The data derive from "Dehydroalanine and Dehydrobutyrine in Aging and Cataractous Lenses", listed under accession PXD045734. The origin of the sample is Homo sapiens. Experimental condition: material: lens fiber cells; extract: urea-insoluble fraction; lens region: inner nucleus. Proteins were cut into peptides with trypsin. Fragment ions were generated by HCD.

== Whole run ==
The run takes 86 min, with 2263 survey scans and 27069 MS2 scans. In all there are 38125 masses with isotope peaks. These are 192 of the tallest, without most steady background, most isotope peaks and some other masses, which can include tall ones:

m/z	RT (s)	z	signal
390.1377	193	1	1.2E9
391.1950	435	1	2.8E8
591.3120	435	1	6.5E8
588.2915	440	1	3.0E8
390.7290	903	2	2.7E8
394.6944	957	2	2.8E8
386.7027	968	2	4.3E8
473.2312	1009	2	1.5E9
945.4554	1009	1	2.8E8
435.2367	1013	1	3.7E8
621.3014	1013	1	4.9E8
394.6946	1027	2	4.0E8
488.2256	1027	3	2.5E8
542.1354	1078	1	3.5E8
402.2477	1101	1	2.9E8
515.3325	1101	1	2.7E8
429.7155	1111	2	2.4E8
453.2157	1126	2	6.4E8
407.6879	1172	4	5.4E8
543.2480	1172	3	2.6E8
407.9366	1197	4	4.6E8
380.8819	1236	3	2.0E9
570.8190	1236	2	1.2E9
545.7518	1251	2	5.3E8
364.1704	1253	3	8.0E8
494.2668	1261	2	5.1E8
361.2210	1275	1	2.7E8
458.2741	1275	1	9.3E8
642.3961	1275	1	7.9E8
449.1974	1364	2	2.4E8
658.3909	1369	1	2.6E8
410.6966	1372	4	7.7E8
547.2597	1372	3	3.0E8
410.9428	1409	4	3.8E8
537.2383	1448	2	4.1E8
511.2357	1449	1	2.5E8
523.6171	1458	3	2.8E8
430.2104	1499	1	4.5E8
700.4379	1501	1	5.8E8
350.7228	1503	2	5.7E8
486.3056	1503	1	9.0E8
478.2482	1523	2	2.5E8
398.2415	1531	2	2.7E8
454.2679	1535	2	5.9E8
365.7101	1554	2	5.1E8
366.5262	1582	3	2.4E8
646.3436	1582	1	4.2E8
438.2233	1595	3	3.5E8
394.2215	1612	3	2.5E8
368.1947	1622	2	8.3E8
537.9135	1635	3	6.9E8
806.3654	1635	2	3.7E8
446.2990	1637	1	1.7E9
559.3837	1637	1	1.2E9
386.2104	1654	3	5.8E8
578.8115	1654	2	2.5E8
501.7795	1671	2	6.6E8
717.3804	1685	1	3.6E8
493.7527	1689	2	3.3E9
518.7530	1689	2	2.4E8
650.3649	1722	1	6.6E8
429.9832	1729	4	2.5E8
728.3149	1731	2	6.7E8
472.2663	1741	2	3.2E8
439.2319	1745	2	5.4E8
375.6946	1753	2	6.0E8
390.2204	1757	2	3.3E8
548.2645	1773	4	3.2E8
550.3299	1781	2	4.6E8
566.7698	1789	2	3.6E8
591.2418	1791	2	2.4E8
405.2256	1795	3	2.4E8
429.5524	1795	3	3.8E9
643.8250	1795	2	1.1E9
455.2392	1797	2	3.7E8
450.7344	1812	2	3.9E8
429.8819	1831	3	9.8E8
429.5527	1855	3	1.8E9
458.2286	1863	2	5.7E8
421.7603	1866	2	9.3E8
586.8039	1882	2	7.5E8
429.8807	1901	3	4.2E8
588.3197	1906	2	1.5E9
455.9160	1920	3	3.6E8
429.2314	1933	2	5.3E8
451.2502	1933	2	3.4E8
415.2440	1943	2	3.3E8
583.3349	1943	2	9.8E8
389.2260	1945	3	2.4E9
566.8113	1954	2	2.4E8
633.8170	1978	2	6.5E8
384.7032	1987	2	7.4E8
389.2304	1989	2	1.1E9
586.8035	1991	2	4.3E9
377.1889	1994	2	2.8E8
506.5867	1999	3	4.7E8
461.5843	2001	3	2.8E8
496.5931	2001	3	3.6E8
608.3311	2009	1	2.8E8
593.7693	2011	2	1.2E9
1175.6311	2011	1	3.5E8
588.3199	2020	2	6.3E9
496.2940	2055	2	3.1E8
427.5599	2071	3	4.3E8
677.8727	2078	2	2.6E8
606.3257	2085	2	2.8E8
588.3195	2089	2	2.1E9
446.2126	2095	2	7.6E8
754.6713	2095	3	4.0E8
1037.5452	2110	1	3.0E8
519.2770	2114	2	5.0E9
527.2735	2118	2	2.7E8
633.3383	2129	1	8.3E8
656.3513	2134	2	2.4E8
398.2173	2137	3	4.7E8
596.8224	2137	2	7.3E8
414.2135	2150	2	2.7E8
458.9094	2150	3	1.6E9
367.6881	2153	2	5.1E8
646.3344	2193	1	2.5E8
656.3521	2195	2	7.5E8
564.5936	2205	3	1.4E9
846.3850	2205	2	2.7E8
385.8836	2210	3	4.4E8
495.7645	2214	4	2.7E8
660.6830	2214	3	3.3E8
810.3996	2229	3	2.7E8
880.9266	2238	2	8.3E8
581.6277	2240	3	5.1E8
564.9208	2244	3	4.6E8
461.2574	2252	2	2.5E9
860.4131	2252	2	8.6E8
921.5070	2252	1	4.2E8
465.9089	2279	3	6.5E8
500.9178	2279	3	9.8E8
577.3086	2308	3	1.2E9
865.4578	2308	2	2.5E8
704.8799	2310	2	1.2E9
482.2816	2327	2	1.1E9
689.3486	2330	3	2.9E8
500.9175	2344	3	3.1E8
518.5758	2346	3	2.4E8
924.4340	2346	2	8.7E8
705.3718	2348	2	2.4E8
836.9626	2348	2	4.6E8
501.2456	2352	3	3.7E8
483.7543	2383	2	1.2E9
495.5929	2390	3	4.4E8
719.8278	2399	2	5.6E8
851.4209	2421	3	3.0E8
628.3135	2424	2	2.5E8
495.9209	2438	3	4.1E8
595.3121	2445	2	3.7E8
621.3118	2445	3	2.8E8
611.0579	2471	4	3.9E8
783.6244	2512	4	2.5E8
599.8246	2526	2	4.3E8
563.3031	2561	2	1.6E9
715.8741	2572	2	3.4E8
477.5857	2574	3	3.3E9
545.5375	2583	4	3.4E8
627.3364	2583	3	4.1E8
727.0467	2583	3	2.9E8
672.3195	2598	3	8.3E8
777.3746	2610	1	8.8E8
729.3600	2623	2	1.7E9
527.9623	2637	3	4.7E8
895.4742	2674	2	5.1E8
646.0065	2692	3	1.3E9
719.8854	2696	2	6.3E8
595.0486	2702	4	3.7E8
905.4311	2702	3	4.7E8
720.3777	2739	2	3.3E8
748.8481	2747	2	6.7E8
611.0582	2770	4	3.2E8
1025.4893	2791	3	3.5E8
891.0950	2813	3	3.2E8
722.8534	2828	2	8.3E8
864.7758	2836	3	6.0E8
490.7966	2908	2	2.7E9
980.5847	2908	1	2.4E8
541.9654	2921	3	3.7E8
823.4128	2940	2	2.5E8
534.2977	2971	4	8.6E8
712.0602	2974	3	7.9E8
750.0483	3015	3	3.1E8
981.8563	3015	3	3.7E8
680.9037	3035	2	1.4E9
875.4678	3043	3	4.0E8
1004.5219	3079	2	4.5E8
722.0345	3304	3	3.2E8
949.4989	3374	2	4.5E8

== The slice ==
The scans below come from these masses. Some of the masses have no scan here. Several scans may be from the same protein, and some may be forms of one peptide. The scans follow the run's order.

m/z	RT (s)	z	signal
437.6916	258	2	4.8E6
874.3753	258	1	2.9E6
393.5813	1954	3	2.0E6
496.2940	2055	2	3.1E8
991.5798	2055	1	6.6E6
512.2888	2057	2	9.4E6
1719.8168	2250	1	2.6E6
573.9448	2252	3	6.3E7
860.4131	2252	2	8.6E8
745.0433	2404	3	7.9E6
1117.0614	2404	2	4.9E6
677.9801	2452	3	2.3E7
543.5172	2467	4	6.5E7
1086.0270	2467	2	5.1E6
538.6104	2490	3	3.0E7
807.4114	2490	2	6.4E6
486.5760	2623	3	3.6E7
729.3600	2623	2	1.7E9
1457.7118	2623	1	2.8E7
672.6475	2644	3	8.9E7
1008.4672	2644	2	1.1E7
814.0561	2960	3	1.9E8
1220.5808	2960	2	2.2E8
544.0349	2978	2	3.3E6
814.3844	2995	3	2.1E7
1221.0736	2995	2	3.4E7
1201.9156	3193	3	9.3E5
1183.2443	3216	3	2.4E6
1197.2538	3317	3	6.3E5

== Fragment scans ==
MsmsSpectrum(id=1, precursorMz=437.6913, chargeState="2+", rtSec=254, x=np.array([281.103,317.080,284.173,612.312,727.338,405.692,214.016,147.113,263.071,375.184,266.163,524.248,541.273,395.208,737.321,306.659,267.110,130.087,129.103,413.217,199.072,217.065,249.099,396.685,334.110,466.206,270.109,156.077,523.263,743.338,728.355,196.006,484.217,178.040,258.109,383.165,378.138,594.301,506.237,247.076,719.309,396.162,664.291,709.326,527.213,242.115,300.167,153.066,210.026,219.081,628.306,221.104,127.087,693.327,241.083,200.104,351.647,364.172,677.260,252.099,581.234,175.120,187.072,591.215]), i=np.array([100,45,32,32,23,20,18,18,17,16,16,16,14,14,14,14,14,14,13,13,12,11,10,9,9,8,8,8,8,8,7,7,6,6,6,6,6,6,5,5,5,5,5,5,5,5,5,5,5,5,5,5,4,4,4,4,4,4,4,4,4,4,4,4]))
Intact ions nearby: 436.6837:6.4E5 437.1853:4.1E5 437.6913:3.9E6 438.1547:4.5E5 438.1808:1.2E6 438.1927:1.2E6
Annotated peaks: 147.113 (y1+); 284.173 (y2+); 413.217 (y3+); 541.273 (y4+); 612.312 (y5+); 306.659 (y5++); 727.338 (y6+); 364.172 (y6++); 263.071 (b2+); 334.110 (b3+); 591.215 (b5+); 129.103 (y1-H2O+); 130.087 (y1-NH3+); 266.163 (y2-H2O+); 395.208 (y3-H2O+); 523.263 (y4-H2O+); 524.248 (y4-NH3+); 594.301 (y5-H2O+); 709.326 (y6-H2O+); 199.072 (b2-CH4SO+); 270.109 (b3-CH4SO+); 527.213 (b5-CH4SO+); 405.692 (prec-CH4SO++); 466.206 (internal AQEH)
Sequences that fit:
1. M[Oxidation]DAQEHK, probability 99%
Protein: Beta-crystallin B1 (CRYBB1, P53674)

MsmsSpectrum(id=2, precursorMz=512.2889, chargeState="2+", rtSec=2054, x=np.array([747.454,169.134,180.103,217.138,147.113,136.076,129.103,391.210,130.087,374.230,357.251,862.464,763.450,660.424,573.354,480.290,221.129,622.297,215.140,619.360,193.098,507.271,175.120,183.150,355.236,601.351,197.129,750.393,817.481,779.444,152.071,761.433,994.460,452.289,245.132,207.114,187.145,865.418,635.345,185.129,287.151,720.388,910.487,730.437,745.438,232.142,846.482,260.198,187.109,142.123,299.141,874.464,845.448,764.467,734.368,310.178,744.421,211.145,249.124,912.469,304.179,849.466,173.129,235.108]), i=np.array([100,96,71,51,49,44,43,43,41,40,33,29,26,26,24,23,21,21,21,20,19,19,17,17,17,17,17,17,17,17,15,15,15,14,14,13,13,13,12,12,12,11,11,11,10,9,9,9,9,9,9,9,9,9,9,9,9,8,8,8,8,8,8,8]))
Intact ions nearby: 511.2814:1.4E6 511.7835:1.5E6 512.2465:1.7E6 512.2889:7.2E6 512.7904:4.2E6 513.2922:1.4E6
Annotated peaks: nothing assigned
Sequences that fit: no confident match

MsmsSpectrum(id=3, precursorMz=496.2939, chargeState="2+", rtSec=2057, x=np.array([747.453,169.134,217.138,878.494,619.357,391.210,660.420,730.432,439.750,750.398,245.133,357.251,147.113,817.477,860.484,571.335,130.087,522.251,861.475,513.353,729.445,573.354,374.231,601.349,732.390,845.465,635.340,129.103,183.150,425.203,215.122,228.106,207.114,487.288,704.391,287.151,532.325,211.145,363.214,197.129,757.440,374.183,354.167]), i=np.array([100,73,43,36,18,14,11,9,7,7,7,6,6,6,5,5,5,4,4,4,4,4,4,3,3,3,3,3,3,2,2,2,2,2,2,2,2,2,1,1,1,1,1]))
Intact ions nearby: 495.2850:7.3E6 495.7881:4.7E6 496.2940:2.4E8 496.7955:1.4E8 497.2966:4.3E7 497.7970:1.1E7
Annotated peaks: 147.113 (y1+); 357.251 (y3+); 513.353 (y4+); 660.420 (y5+); 747.453 (y6+); 374.231 (y6++); 878.494 (y7+); 439.750 (y7++); 245.133 (b2+); 635.340 (b5+); 732.390 (b6+); 845.465 (b7+); 129.103 (y1-H2O+); 130.087 (y1-NH3+); 729.445 (y6-H2O+); 730.432 (y6-NH3+); 860.484 (y7-H2O+); 861.475 (y7-NH3+); 217.138 (a2+); 704.391 (a6+); 817.477 (a7+); 487.288 (prec-H2O++); 183.150 (internal PI-CO); 211.145 (internal PI); 391.210 (internal SFR); 522.251 (internal MSFR)
Sequences that fit:
1. LMSFRPIK, probability 99%
Protein: Beta-crystallin B1 (CRYBB1, P53674)

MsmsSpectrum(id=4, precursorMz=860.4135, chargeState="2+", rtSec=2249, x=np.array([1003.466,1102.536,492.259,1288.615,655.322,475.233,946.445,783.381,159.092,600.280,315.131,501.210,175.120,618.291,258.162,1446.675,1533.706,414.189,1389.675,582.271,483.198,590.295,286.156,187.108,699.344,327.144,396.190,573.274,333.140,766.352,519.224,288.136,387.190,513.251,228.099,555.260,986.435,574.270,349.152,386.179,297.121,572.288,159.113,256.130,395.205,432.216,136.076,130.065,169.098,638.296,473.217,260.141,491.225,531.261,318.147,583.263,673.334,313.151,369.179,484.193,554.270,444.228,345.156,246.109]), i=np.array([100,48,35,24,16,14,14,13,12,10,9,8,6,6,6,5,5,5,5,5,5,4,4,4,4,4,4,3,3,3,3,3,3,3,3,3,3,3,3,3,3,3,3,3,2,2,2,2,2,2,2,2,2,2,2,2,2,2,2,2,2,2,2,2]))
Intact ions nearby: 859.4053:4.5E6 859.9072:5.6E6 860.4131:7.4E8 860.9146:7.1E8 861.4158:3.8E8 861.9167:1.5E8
Annotated peaks: 175.120 (y1+); 395.205 (y3+); 492.259 (y4+); 655.322 (y5+); 783.381 (y6+); 946.445 (y7+); 1003.466 (y8+); 1102.536 (y9+); 1288.615 (y10+); 1389.675 (y11+); 1446.675 (y12+); 1533.706 (y13+); 187.108 (b2+); 618.291 (b6+); 475.233 (y4-NH3+); 638.296 (y5-NH3+); 766.352 (y6-NH3+); 986.435 (y8-NH3+); 169.098 (b2-H2O+); 256.130 (b3-H2O+); 313.151 (b4-H2O+); 600.280 (b6-H2O+); 699.344 (b7-H2O+); 159.113 (a2+); 590.295 (a6+); 228.099 (internal SGT-H2O); 246.109 (internal SGT); 258.162 (internal WV-CO); 260.141 (internal TW-CO); 286.156 (internal WV); 288.136 (internal TW); 318.147 (internal YPG); 327.144 (internal GTW-H2O); 333.140 (internal SSGT); 345.156 (internal GTW); 349.152 (internal GYQ); 444.228 (internal GTWV); 136.076 (immonium Y); 159.092 (immonium W)
Sequences that fit:
1. VSSGTWVGYQYPGYR, probability 99%
Protein: Beta-crystallin B1 (CRYBB1, P53674)

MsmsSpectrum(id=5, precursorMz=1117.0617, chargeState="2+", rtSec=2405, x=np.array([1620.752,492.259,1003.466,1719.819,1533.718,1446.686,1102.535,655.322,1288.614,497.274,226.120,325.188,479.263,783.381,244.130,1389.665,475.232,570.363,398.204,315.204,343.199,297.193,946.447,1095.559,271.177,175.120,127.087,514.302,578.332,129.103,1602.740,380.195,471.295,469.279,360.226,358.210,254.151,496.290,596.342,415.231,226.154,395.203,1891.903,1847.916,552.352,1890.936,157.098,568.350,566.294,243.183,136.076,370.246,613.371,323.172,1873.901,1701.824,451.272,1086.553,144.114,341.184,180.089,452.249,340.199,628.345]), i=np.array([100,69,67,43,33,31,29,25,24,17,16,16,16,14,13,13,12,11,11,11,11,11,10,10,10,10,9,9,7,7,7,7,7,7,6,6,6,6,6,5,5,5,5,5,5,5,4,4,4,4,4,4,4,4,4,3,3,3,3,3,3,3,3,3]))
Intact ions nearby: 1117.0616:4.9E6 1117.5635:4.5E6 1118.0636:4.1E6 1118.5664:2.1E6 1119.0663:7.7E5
Against scan 4, this peptide measures about 513.30 Da heavier. Shared peaks include that scan's y6+, y7+, y8+, y9+, y10+, y11+, y12+ and y13+.
Annotated peaks: 175.120 (y1+); 395.203 (y3+); 492.259 (y4+); 655.322 (y5+); 783.381 (y6+); 946.447 (y7+); 1003.466 (y8+); 1102.535 (y9+); 1288.614 (y10+); 1389.665 (y11+); 1446.686 (y12+); 1533.718 (y13+); 1620.752 (y14+); 1719.819 (y15+); 1890.936 (y16+); 157.098 (b2+); 244.130 (b3+); 343.199 (b4+); 514.302 (b5+); 613.371 (b6+); 566.294 (b11++); 475.232 (y4-NH3+); 1602.740 (y14-H2O+); 1701.824 (y15-H2O+); 1873.901 (y16-NH3+); 226.120 (b3-H2O+); 325.188 (b4-H2O+); 496.290 (b5-H2O+); 497.274 (b5-NH3+); 596.342 (b6-NH3+); 129.103 (a2+); 315.204 (a4+); 243.183 (internal VK[Carbamyl]-CO); 271.177 (internal VK[Carbamyl]); 340.199 (internal SVK[Carbamyl]-H2O); 358.210 (internal SVK[Carbamyl]); 370.246 (internal VK[Carbamyl]V); 415.231 (internal GSVK[Carbamyl]); 136.076 (immonium Y)
Sequences that fit:
1. VGSVK[Carbamyl]VSSGTWVGYQYPGYR, probability 90%
Protein: Beta-crystallin B1 (CRYBB1, P53674)

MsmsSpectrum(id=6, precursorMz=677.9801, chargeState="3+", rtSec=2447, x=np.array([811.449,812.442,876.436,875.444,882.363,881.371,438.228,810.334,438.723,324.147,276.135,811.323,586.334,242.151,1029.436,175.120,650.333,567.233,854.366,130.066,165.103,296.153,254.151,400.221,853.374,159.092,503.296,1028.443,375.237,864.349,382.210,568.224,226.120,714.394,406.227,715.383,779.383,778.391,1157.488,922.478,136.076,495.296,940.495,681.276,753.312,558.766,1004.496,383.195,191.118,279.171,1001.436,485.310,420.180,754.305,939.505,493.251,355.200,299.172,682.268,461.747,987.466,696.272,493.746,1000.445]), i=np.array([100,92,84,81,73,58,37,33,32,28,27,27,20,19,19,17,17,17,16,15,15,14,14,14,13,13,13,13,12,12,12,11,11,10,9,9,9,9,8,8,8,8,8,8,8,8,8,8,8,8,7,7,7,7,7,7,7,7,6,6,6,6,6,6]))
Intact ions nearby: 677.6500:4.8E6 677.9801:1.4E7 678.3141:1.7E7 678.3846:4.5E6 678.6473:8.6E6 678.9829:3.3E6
Annotated peaks: 175.120 (y1+); 375.237 (y3+); 503.296 (y4+); 650.333 (y5+); 778.391 (y6+); 875.444 (y7+); 438.228 (y7++); 1004.496 (y8+); 324.147 (b2+); 567.233 (b4+); 753.312 (b5+); 810.334 (b6+); 881.371 (b7+); 1028.443 (b8+); 1157.488 (b9+); 586.334 (y5-CH4SO+); 714.394 (y6-CH4SO+); 811.449 (y7-CH4SO+); 406.227 (y7-CH4SO++); 940.495 (y8-CH4SO+); 987.466 (y8-NH3+); 493.746 (y8-H2O++); 420.180 (b3-H2O+); 864.349 (b7-NH3+); 296.153 (a2+); 853.374 (a7+); 1000.445 (a8+); 276.135 (internal GAF); 159.092 (immonium W)
Sequences that fit:
1. HWNEWGAFQ[Deamidated]PQM[Oxidation]QSLR, probability 95%
Protein: Beta-crystallin B1 (CRYBB1, P53674)

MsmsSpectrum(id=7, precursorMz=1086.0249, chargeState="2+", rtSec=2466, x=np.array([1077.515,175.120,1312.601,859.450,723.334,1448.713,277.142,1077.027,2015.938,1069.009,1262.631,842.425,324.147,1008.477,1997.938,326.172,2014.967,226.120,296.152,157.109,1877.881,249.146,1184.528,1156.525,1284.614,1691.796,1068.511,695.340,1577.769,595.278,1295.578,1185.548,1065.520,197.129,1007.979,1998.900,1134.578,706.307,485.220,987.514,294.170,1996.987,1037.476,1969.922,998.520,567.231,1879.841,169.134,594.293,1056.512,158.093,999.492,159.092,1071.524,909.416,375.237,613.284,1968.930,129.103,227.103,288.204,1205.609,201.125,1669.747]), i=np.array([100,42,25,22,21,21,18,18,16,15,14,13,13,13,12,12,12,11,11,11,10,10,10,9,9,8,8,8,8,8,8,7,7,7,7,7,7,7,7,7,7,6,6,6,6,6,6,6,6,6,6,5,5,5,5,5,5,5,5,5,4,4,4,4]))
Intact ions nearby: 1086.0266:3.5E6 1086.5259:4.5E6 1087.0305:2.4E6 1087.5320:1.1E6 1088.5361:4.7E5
Annotated peaks: 175.120 (y1+); 288.204 (y2+); 375.237 (y3+); 859.450 (y7+); 987.514 (y8+); 1134.578 (y9+); 1205.609 (y10+); 1262.631 (y11+); 1448.713 (y12+); 1577.769 (y13+); 1691.796 (y14+); 1877.881 (y15+); 2014.967 (y16+); 1007.979 (y16++); 294.170 (b2+); 594.293 (b4+); 723.334 (b5+); 909.416 (b6+); 1037.476 (b8+); 1184.528 (b9+); 1312.601 (b10+); 157.109 (y1-H2O+); 158.093 (y1-NH3+); 842.425 (y7-NH3+); 1997.938 (y16-NH3+); 277.142 (b2-NH3+); 706.307 (b5-NH3+); 1295.578 (b10-NH3+); 695.340 (a5+); 1284.614 (a10+); 1077.027 (prec-H2O++); 1077.515 (prec-NH3++); 201.125 (internal SL); 226.120 (internal QP); 296.152 (internal HW-CO); 324.147 (internal HW); 485.220 (internal QPQM); 567.231 (internal HWNE); 159.092 (immonium W); 1008.477 (y16++ 13C)
Sequences that fit:
1. RHWNEWGAFQPQMQSLR, probability 99%
Protein: Beta-crystallin B1 (CRYBB1, P53674)

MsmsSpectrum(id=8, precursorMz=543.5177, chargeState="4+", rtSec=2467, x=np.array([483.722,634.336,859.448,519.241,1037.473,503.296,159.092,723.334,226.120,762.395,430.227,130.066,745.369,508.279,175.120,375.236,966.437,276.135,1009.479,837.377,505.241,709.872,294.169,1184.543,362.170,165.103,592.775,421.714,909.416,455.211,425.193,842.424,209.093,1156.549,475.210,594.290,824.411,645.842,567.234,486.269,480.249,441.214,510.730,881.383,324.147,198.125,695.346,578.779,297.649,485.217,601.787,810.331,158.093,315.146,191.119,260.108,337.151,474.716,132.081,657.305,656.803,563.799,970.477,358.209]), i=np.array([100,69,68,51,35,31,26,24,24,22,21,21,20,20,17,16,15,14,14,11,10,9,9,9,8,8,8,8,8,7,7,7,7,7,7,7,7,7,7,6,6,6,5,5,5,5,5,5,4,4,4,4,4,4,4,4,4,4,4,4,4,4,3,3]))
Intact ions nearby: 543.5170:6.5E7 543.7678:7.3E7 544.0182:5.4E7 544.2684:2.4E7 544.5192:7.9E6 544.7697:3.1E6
Same neutral mass as scan 7, in a different charge state and at about the same time. Shared peaks include that scan's b4+, b5+, b6+, b8+, b9+, y1+, y3+ and y7+.
Annotated peaks: 175.120 (y1+); 375.236 (y3+); 503.296 (y4+); 634.336 (y5+); 762.395 (y6+); 859.448 (y7+); 430.227 (y7++); 294.169 (b2+); 480.249 (b3+); 594.290 (b4+); 297.649 (b4++); 723.334 (b5+); 362.170 (b5++); 909.416 (b6+); 455.211 (b6++); 966.437 (b7+); 483.722 (b7++); 1037.473 (b8+); 519.241 (b8++); 1184.543 (b9+); 592.775 (b9++); 656.803 (b10++); 158.093 (y1-NH3+); 358.209 (y3-NH3+); 486.269 (y4-NH3+); 745.369 (y6-NH3+); 842.424 (y7-NH3+); 421.714 (y7-NH3++); 970.477 (y8-NH3+); 474.716 (b7-H2O++); 475.210 (b7-NH3++); 510.730 (b8-NH3++); 1009.479 (a8+); 1156.549 (a9+); 198.125 (internal QP-CO); 226.120 (internal QP); 260.108 (internal QM); 276.135 (internal FQ); 315.146 (internal WGA); 324.147 (internal HW); 485.217 (internal QPQM); 567.234 (internal HWNE); 159.092 (immonium W); 657.305 (b10++ 13C)
Sequences that fit:
1. RHWNEWGAFQPQMQSLR, probability 99%
Protein: Beta-crystallin B1 (CRYBB1, P53674)

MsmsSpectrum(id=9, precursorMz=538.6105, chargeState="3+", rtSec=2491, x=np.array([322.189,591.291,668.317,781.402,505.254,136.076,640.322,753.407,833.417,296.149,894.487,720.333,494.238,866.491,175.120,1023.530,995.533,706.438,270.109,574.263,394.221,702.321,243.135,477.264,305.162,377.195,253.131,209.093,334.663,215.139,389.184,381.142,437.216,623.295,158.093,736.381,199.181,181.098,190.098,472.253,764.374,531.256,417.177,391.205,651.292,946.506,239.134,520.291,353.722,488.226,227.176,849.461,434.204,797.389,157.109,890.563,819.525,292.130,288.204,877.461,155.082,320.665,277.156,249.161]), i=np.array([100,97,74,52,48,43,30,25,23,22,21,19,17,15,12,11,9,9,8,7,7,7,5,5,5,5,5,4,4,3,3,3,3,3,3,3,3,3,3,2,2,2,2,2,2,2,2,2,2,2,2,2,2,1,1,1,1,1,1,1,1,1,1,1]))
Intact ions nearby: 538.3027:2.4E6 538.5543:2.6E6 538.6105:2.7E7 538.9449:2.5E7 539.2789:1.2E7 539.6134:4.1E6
Annotated peaks: 175.120 (y1+); 322.189 (y2+); 437.216 (y3+); 494.238 (y4+); 591.291 (y5+); 296.149 (y5++); 720.333 (y6+); 833.417 (y7+); 946.506 (y8+); 377.195 (b3+); 505.254 (b4+); 253.131 (b4++); 668.317 (b5+); 334.663 (b5++); 781.402 (b6+); 391.205 (b6++); 894.487 (b7+); 1023.530 (b8+); 157.109 (y1-H2O+); 158.093 (y1-NH3+); 305.162 (y2-NH3+); 574.263 (y5-NH3+); 702.321 (y6-H2O+); 488.226 (b4-NH3+); 651.292 (b5-NH3+); 764.374 (b6-NH3+); 877.461 (b7-NH3+); 640.322 (a5+); 753.407 (a6+); 866.491 (a7+); 995.533 (a8+); 155.082 (internal PG); 199.181 (internal LL-CO); 215.139 (internal LE-CO); 227.176 (internal LL); 243.135 (internal LE); 249.161 (internal YL-CO); 270.109 (internal PGD); 277.156 (internal YL); 292.130 (internal YQ); 417.177 (internal PGDF); 136.076 (immonium Y)
Sequences that fit:
1. RGYQYLLEPGDFR, probability 99%
Protein: Beta-crystallin B1 (CRYBB1, P53674)

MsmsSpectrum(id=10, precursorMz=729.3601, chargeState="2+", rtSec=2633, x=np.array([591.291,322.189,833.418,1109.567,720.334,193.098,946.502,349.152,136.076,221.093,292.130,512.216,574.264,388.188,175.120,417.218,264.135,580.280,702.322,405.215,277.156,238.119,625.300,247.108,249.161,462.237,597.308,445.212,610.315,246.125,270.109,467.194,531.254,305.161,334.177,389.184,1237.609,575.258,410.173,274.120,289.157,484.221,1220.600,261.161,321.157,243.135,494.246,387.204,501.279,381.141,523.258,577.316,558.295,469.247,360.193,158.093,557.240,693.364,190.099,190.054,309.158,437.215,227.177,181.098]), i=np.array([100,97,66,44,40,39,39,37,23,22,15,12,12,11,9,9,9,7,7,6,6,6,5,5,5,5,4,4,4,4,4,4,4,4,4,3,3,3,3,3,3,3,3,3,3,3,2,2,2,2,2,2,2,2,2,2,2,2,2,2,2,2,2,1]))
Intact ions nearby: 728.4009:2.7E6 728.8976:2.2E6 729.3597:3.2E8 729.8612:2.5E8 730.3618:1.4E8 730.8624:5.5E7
Compared with scan 9, this peptide measures about 156.10 Da lighter. The peaks in common include scan 9's y1+, y2+, y3+, y5+, y6+, y7+ and y8+. Moved by the same mass: scan 9's b3+ to 221.093 (b2+ here), b4+ to 349.152 (b3+ here), b5+ to 512.216 (b4+ here), b6+ to 625.300 (b5+ here).
Annotated peaks: 175.120 (y1+); 322.189 (y2+); 437.215 (y3+); 591.291 (y5+); 720.334 (y6+); 833.418 (y7+); 946.502 (y8+); 1109.567 (y9+); 221.093 (b2+); 349.152 (b3+); 512.216 (b4+); 625.300 (b5+); 158.093 (y1-NH3+); 305.161 (y2-NH3+); 574.264 (y5-NH3+); 702.322 (y6-H2O+); 1220.600 (y10-NH3+); 610.315 (y10-H2O++); 193.098 (a2+); 321.157 (a3+); 484.221 (a4+); 597.308 (a5+); 227.177 (internal LL); 243.135 (internal LE); 249.161 (internal YL-CO); 264.135 (internal YQ-CO); 270.109 (internal PGD); 277.156 (internal YL); 292.130 (internal YQ); 405.215 (internal QYL); 136.076 (immonium Y)
Sequences that fit:
1. GYQYLLEPGDFR, probability 99%
Protein: Beta-crystallin B1 (CRYBB1, P53674)

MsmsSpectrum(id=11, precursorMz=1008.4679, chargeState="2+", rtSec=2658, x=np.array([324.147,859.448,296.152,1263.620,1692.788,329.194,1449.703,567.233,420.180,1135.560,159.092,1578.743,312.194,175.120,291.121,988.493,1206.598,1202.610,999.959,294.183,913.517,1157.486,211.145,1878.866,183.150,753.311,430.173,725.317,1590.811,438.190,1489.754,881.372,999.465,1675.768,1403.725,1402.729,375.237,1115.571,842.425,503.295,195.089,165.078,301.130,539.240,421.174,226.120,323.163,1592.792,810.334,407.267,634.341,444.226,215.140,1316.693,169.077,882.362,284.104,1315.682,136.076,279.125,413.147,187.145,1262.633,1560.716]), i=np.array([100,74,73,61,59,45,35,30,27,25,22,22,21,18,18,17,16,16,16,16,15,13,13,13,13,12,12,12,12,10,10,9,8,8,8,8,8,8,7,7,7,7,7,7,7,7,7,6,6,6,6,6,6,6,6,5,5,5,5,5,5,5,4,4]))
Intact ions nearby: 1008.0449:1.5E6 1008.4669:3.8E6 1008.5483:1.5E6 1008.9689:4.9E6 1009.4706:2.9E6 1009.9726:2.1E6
Against scan 6, this peptide measures about 16.00 Da lighter. Shared peaks include that scan's b4+, b5+, b6+, b7+, b9+, y1+, y3+ and y4+. Moved by the same mass: scan 6's y5+ to 634.341, y7+ to 859.448, y8+ to 988.493.
Annotated peaks: 175.120 (y1+); 375.237 (y3+); 503.295 (y4+); 634.341 (y5+); 859.448 (y7+); 988.493 (y8+); 1135.560 (y9+); 1206.598 (y10+); 1263.620 (y11+); 1449.703 (y12+); 1578.743 (y13+); 1692.788 (y14+); 1878.866 (y15+); 324.147 (b2+); 438.190 (b3+); 567.233 (b4+); 753.311 (b5+); 810.334 (b6+); 881.372 (b7+); 1157.486 (b9+); 842.425 (y7-NH3+); 1675.768 (y14-NH3+); 420.180 (b3-H2O+); 296.152 (a2+); 539.240 (a4+); 725.317 (a5+); 999.465 (prec-H2O++); 999.959 (prec-NH3++); 226.120 (internal PQ); 301.130 (internal WN); 430.173 (internal WNE); 159.092 (immonium W)
Sequences that fit:
1. HWNEWGAFQ[Deamidated]PQMQSLR, probability 99%
Protein: Beta-crystallin B1 (CRYBB1, P53674)

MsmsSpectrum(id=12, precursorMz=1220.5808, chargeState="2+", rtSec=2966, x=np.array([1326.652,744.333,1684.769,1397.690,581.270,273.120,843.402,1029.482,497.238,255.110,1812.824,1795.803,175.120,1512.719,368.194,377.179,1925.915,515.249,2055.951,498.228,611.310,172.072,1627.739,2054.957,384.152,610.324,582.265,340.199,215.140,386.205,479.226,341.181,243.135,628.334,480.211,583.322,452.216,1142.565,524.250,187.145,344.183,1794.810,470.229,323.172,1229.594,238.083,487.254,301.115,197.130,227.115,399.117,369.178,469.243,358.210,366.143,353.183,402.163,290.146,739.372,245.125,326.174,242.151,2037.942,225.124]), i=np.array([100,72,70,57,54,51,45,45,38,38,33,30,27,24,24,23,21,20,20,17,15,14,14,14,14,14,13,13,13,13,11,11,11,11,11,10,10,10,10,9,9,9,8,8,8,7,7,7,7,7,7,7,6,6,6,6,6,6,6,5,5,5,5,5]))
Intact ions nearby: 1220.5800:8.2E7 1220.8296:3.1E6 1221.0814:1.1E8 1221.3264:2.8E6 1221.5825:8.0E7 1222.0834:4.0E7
Annotated peaks: 175.120 (y1+); 290.146 (y2+); 377.179 (y3+); 524.250 (y4+); 581.270 (y5+); 744.333 (y6+); 843.402 (y7+); 1029.482 (y8+); 1142.565 (y9+); 1229.594 (y10+); 1326.652 (y11+); 1397.690 (y12+); 1512.719 (y13+); 1627.739 (y14+); 1684.769 (y15+); 1812.824 (y16+); 1925.915 (y17+); 2054.957 (y18+); 172.072 (b2+); 273.120 (b3+); 386.205 (b4+); 515.249 (b5+); 628.334 (b6+); 1794.810 (y16-H2O+); 1795.803 (y16-NH3+); 2037.942 (y18-NH3+); 255.110 (b3-H2O+); 368.194 (b4-H2O+); 369.178 (b4-NH3+); 497.238 (b5-H2O+); 610.324 (b6-H2O+); 611.310 (b6-NH3+); 739.372 (b7-NH3+); 245.125 (a3+); 358.210 (a4+); 487.254 (a5+); 187.145 (internal TI-CO); 197.130 (internal TI-H2O); 215.140 (internal TI); 225.124 (internal IE-H2O); 242.151 (internal IQ); 243.135 (internal IE); 301.115 (internal QGD); 326.174 (internal TIE-H2O); 344.183 (internal TIE); 583.322 (internal PSLWV); 2055.951 (y18+ 13C)
Sequences that fit:
1. GNTIEIQGDDAPSLWVYGFSDR, probability 99%
Protein: Beta-crystallin B1 (CRYBB1, P53674)

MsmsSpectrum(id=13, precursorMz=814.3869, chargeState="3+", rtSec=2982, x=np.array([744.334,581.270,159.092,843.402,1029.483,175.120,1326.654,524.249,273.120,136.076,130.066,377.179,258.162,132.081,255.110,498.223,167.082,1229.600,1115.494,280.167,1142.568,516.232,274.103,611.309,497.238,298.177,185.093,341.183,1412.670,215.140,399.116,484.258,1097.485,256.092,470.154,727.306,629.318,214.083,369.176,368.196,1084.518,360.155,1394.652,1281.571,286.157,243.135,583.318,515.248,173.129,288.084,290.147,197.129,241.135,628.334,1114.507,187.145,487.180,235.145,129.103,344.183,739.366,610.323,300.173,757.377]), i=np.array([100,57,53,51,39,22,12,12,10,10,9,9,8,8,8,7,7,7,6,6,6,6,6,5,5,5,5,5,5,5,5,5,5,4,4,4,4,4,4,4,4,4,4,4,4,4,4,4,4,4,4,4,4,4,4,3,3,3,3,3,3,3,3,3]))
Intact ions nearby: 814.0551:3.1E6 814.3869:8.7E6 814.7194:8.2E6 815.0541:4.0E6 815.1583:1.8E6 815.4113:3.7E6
Against scan 12, this peptide measures about 0.99 Da heavier. The peaks in common include scan 12's y4+, y5+, y6+, y7+, y8+, y9+, y10+ and y11+.
Annotated peaks: 175.120 (y1+); 290.147 (y2+); 377.179 (y3+); 524.249 (y4+); 581.270 (y5+); 744.334 (y6+); 843.402 (y7+); 1029.483 (y8+); 1142.568 (y9+); 1229.600 (y10+); 1326.654 (y11+); 273.120 (b3+); 515.248 (b5+); 628.334 (b6+); 757.377 (b7+); 1115.494 (b11+); 1412.670 (b14+); 360.155 (y3-NH3+); 727.306 (y6-NH3+); 255.110 (b3-H2O+); 256.092 (b3-NH3+); 368.196 (b4-H2O+); 369.176 (b4-NH3+); 497.238 (b5-H2O+); 498.223 (b5-NH3+); 610.323 (b6-H2O+); 611.309 (b6-NH3+); 739.366 (b7-H2O+); 1097.485 (b11-H2O+); 1281.571 (b13-H2O+); 1394.652 (b14-H2O+); 167.082 (internal PS-H2O); 185.093 (internal PS); 187.145 (internal TI-CO); 197.129 (internal TI-H2O); 215.140 (internal TI); 243.135 (internal IE); 258.162 (internal WV-CO); 280.167 (internal PSL-H2O); 286.157 (internal WV); 288.084 (internal GDD); 298.177 (internal PSL); 300.173 (internal LW); 344.183 (internal TIE); 484.258 (internal PSLW); 136.076 (immonium Y); 159.092 (immonium W)
Sequences that fit:
1. GNTIEIQ[Deamidated]GDDAPSLWVYGFSDR, probability 90%
2. GN[Deamidated]TIEIQGDDAPSLWVYGFSDR, probability 5%
The site of the modification is ambiguous.
Protein: Beta-crystallin B1 (CRYBB1, P53674)

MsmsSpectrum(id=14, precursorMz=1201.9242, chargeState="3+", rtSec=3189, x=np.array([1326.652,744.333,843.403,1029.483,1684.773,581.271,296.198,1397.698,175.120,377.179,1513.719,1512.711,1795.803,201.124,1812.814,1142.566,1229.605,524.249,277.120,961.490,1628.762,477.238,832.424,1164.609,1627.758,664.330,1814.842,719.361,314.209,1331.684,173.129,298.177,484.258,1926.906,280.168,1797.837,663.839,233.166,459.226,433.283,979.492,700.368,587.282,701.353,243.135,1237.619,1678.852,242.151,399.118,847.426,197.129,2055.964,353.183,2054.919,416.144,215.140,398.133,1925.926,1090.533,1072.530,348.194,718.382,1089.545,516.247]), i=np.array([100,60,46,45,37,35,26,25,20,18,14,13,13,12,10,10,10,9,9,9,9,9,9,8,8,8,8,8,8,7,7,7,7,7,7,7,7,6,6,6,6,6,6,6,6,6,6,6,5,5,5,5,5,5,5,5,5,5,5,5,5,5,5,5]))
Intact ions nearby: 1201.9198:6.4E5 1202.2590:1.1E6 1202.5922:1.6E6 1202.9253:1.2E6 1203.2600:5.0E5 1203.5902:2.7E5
Annotated peaks: 175.120 (y1+); 377.179 (y3+); 524.249 (y4+); 581.271 (y5+); 744.333 (y6+); 843.403 (y7+); 1029.483 (y8+); 1142.566 (y9+); 1229.605 (y10+); 1326.652 (y11+); 1397.698 (y12+); 1512.711 (y13+); 1627.758 (y14+); 1684.773 (y15+); 1812.814 (y16+); 1925.926 (y17+); 201.124 (b2+); 314.209 (b3+); 718.382 (b7+); 832.424 (b8+); 979.492 (b9+); 1164.609 (b10+); 1678.852 (b15+); 1795.803 (y16-NH3+); 296.198 (b3-H2O+); 700.368 (b7-H2O+); 961.490 (b9-H2O+); 173.129 (a2+); 197.129 (internal TI-H2O); 215.140 (internal TI); 242.151 (internal IQ); 243.135 (internal IE); 277.120 (internal FE); 280.168 (internal PSL-H2O); 298.177 (internal PSL); 348.194 (internal SLF); 416.144 (internal QGDD); 477.238 (internal SLFE); 484.258 (internal PSLW); 1513.719 (y13+ 13C); 1628.762 (y14+ 13C)
Sequences that fit:
1. ISLFEGANFK[Carbamidomethyl]GNTIEIQGDDAPSLWVYGFSDR, probability 40%
2. ISLFEGANFKGNTIE[Carbamidomethyl]IQGDDAPSLWVYGFSDR, probability 30%
3. another sequence or form, probability 30%
The site of the modification is ambiguous.
Protein: Beta-crystallin B1 (CRYBB1, P53674), if the peptide is right

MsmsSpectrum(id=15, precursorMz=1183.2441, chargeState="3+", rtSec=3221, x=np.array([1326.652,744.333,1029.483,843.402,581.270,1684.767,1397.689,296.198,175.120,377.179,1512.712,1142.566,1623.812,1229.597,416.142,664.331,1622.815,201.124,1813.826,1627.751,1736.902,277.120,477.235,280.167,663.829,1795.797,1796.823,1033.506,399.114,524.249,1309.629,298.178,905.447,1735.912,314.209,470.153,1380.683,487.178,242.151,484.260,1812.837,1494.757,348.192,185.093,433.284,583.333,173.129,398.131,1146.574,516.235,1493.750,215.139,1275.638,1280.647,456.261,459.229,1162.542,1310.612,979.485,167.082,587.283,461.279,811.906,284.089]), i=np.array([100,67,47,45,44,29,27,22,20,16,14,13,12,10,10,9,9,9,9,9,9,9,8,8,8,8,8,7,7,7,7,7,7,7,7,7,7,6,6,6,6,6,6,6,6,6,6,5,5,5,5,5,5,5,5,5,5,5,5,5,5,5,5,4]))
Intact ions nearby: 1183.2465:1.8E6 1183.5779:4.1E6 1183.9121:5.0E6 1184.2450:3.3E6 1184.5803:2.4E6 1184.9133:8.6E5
Compared with scan 13, the neutral mass is about 1106.57 Da heavier. Recurring here: scan 13's y4+, y5+, y6+, y7+, y8+, y9+, y10+ and y11+.
Annotated peaks: 175.120 (y1+); 377.179 (y3+); 524.249 (y4+); 581.270 (y5+); 744.333 (y6+); 843.402 (y7+); 1029.483 (y8+); 1142.566 (y9+); 1229.597 (y10+); 1326.652 (y11+); 663.829 (y11++); 1397.689 (y12+); 1512.712 (y13+); 1627.751 (y14+); 1684.767 (y15+); 1812.837 (y16+); 201.124 (b2+); 314.209 (b3+); 461.279 (b4+); 979.485 (b9+); 1380.683 (b13+); 1622.815 (b15+); 811.906 (b15++); 1309.629 (y11-NH3+); 1795.797 (y16-NH3+); 296.198 (b3-H2O+); 173.129 (a2+); 433.284 (a4+); 167.082 (internal PS-H2O); 185.093 (internal PS); 215.139 (internal TI); 242.151 (internal IQ); 277.120 (internal FE); 280.167 (internal PSL-H2O); 298.178 (internal PSL); 348.192 (internal SLF); 416.142 (internal QGDD); 477.235 (internal SLFE); 484.260 (internal PSLW); 664.331 (y11++ 13C); 1623.812 (b15+ 13C); 1813.826 (y16+ 13C)
Sequences that fit:
1. ISLFEGANFKGN[Deamidated]TIEIQGDDAPSLWVYGFSDR, probability 70%
2. ISLFEGAN[Deamidated]FKGNTIEIQGDDAPSLWVYGFSDR, probability 15%
The site of the modification is ambiguous.
Protein: Beta-crystallin B1 (CRYBB1, P53674)

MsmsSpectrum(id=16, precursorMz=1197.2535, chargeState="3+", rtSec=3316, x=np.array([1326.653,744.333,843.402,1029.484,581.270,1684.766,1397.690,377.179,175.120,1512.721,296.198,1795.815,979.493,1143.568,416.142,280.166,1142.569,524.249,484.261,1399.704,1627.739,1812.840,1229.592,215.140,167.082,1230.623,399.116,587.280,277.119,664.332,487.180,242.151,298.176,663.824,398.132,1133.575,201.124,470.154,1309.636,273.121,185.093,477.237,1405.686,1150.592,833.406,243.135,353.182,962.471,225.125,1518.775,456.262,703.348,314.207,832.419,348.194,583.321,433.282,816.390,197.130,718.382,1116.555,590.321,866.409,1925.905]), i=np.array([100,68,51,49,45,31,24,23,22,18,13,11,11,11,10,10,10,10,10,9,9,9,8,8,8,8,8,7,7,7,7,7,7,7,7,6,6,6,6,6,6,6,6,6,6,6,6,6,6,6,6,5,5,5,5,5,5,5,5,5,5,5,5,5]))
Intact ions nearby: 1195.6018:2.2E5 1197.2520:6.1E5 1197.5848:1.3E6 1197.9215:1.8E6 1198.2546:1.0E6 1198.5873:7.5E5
Annotated peaks: nothing assigned
Sequences that fit: unidentified

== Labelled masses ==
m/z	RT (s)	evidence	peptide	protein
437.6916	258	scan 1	M[Oxidation]DAQEHK	CRYBB1
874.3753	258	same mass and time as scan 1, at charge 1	M[Oxidation]DAQEHK	CRYBB1
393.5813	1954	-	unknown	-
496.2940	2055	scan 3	LMSFRPIK	CRYBB1
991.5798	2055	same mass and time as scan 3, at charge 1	LMSFRPIK	CRYBB1
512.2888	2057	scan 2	unknown	-
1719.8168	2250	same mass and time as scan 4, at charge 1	VSSGTWVGYQYPGYR	CRYBB1
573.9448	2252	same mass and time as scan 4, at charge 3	VSSGTWVGYQYPGYR	CRYBB1
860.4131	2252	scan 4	VSSGTWVGYQYPGYR	CRYBB1
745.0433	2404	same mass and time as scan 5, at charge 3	VGSVK[Carbamyl]VSSGTWVGYQYPGYR	CRYBB1
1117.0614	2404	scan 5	VGSVK[Carbamyl]VSSGTWVGYQYPGYR	CRYBB1
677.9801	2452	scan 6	HWNEWGAFQ[Deamidated]PQM[Oxidation]QSLR	CRYBB1
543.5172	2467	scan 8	RHWNEWGAFQPQMQSLR	CRYBB1
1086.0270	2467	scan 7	RHWNEWGAFQPQMQSLR	CRYBB1
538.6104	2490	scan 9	RGYQYLLEPGDFR	CRYBB1
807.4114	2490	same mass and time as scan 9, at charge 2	RGYQYLLEPGDFR	CRYBB1
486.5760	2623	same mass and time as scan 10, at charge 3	GYQYLLEPGDFR	CRYBB1
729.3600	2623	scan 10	GYQYLLEPGDFR	CRYBB1
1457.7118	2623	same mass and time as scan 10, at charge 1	GYQYLLEPGDFR	CRYBB1
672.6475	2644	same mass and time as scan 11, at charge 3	HWNEWGAFQ[Deamidated]PQMQSLR	CRYBB1
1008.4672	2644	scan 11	HWNEWGAFQ[Deamidated]PQMQSLR	CRYBB1
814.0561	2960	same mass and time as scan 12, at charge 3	GNTIEIQGDDAPSLWVYGFSDR	CRYBB1
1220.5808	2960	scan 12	GNTIEIQGDDAPSLWVYGFSDR	CRYBB1
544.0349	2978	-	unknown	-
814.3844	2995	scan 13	GNTIEIQ[Deamidated]GDDAPSLWVYGFSDR (site uncertain)	CRYBB1
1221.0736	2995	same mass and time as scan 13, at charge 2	GNTIEIQ[Deamidated]GDDAPSLWVYGFSDR (site uncertain)	CRYBB1
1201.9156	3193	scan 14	ISLFEGANFK[Carbamidomethyl]GNTIEIQGDDAPSLWVYGFSDR (only a guess)	CRYBB1, if the peptide is right
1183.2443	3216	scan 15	ISLFEGANFKGN[Deamidated]TIEIQGDDAPSLWVYGFSDR (site uncertain)	CRYBB1
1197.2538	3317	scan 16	unknown	-

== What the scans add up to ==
- Scans 1, 3, 4, 5, 6, 7, 8, 9, 10, 11, 12, 13 and 15: 10 peptides of Beta-crystallin B1 (CRYBB1, P53674). These scans cover residues 136-230 of its 252 residues. Scan 14 may belong here too.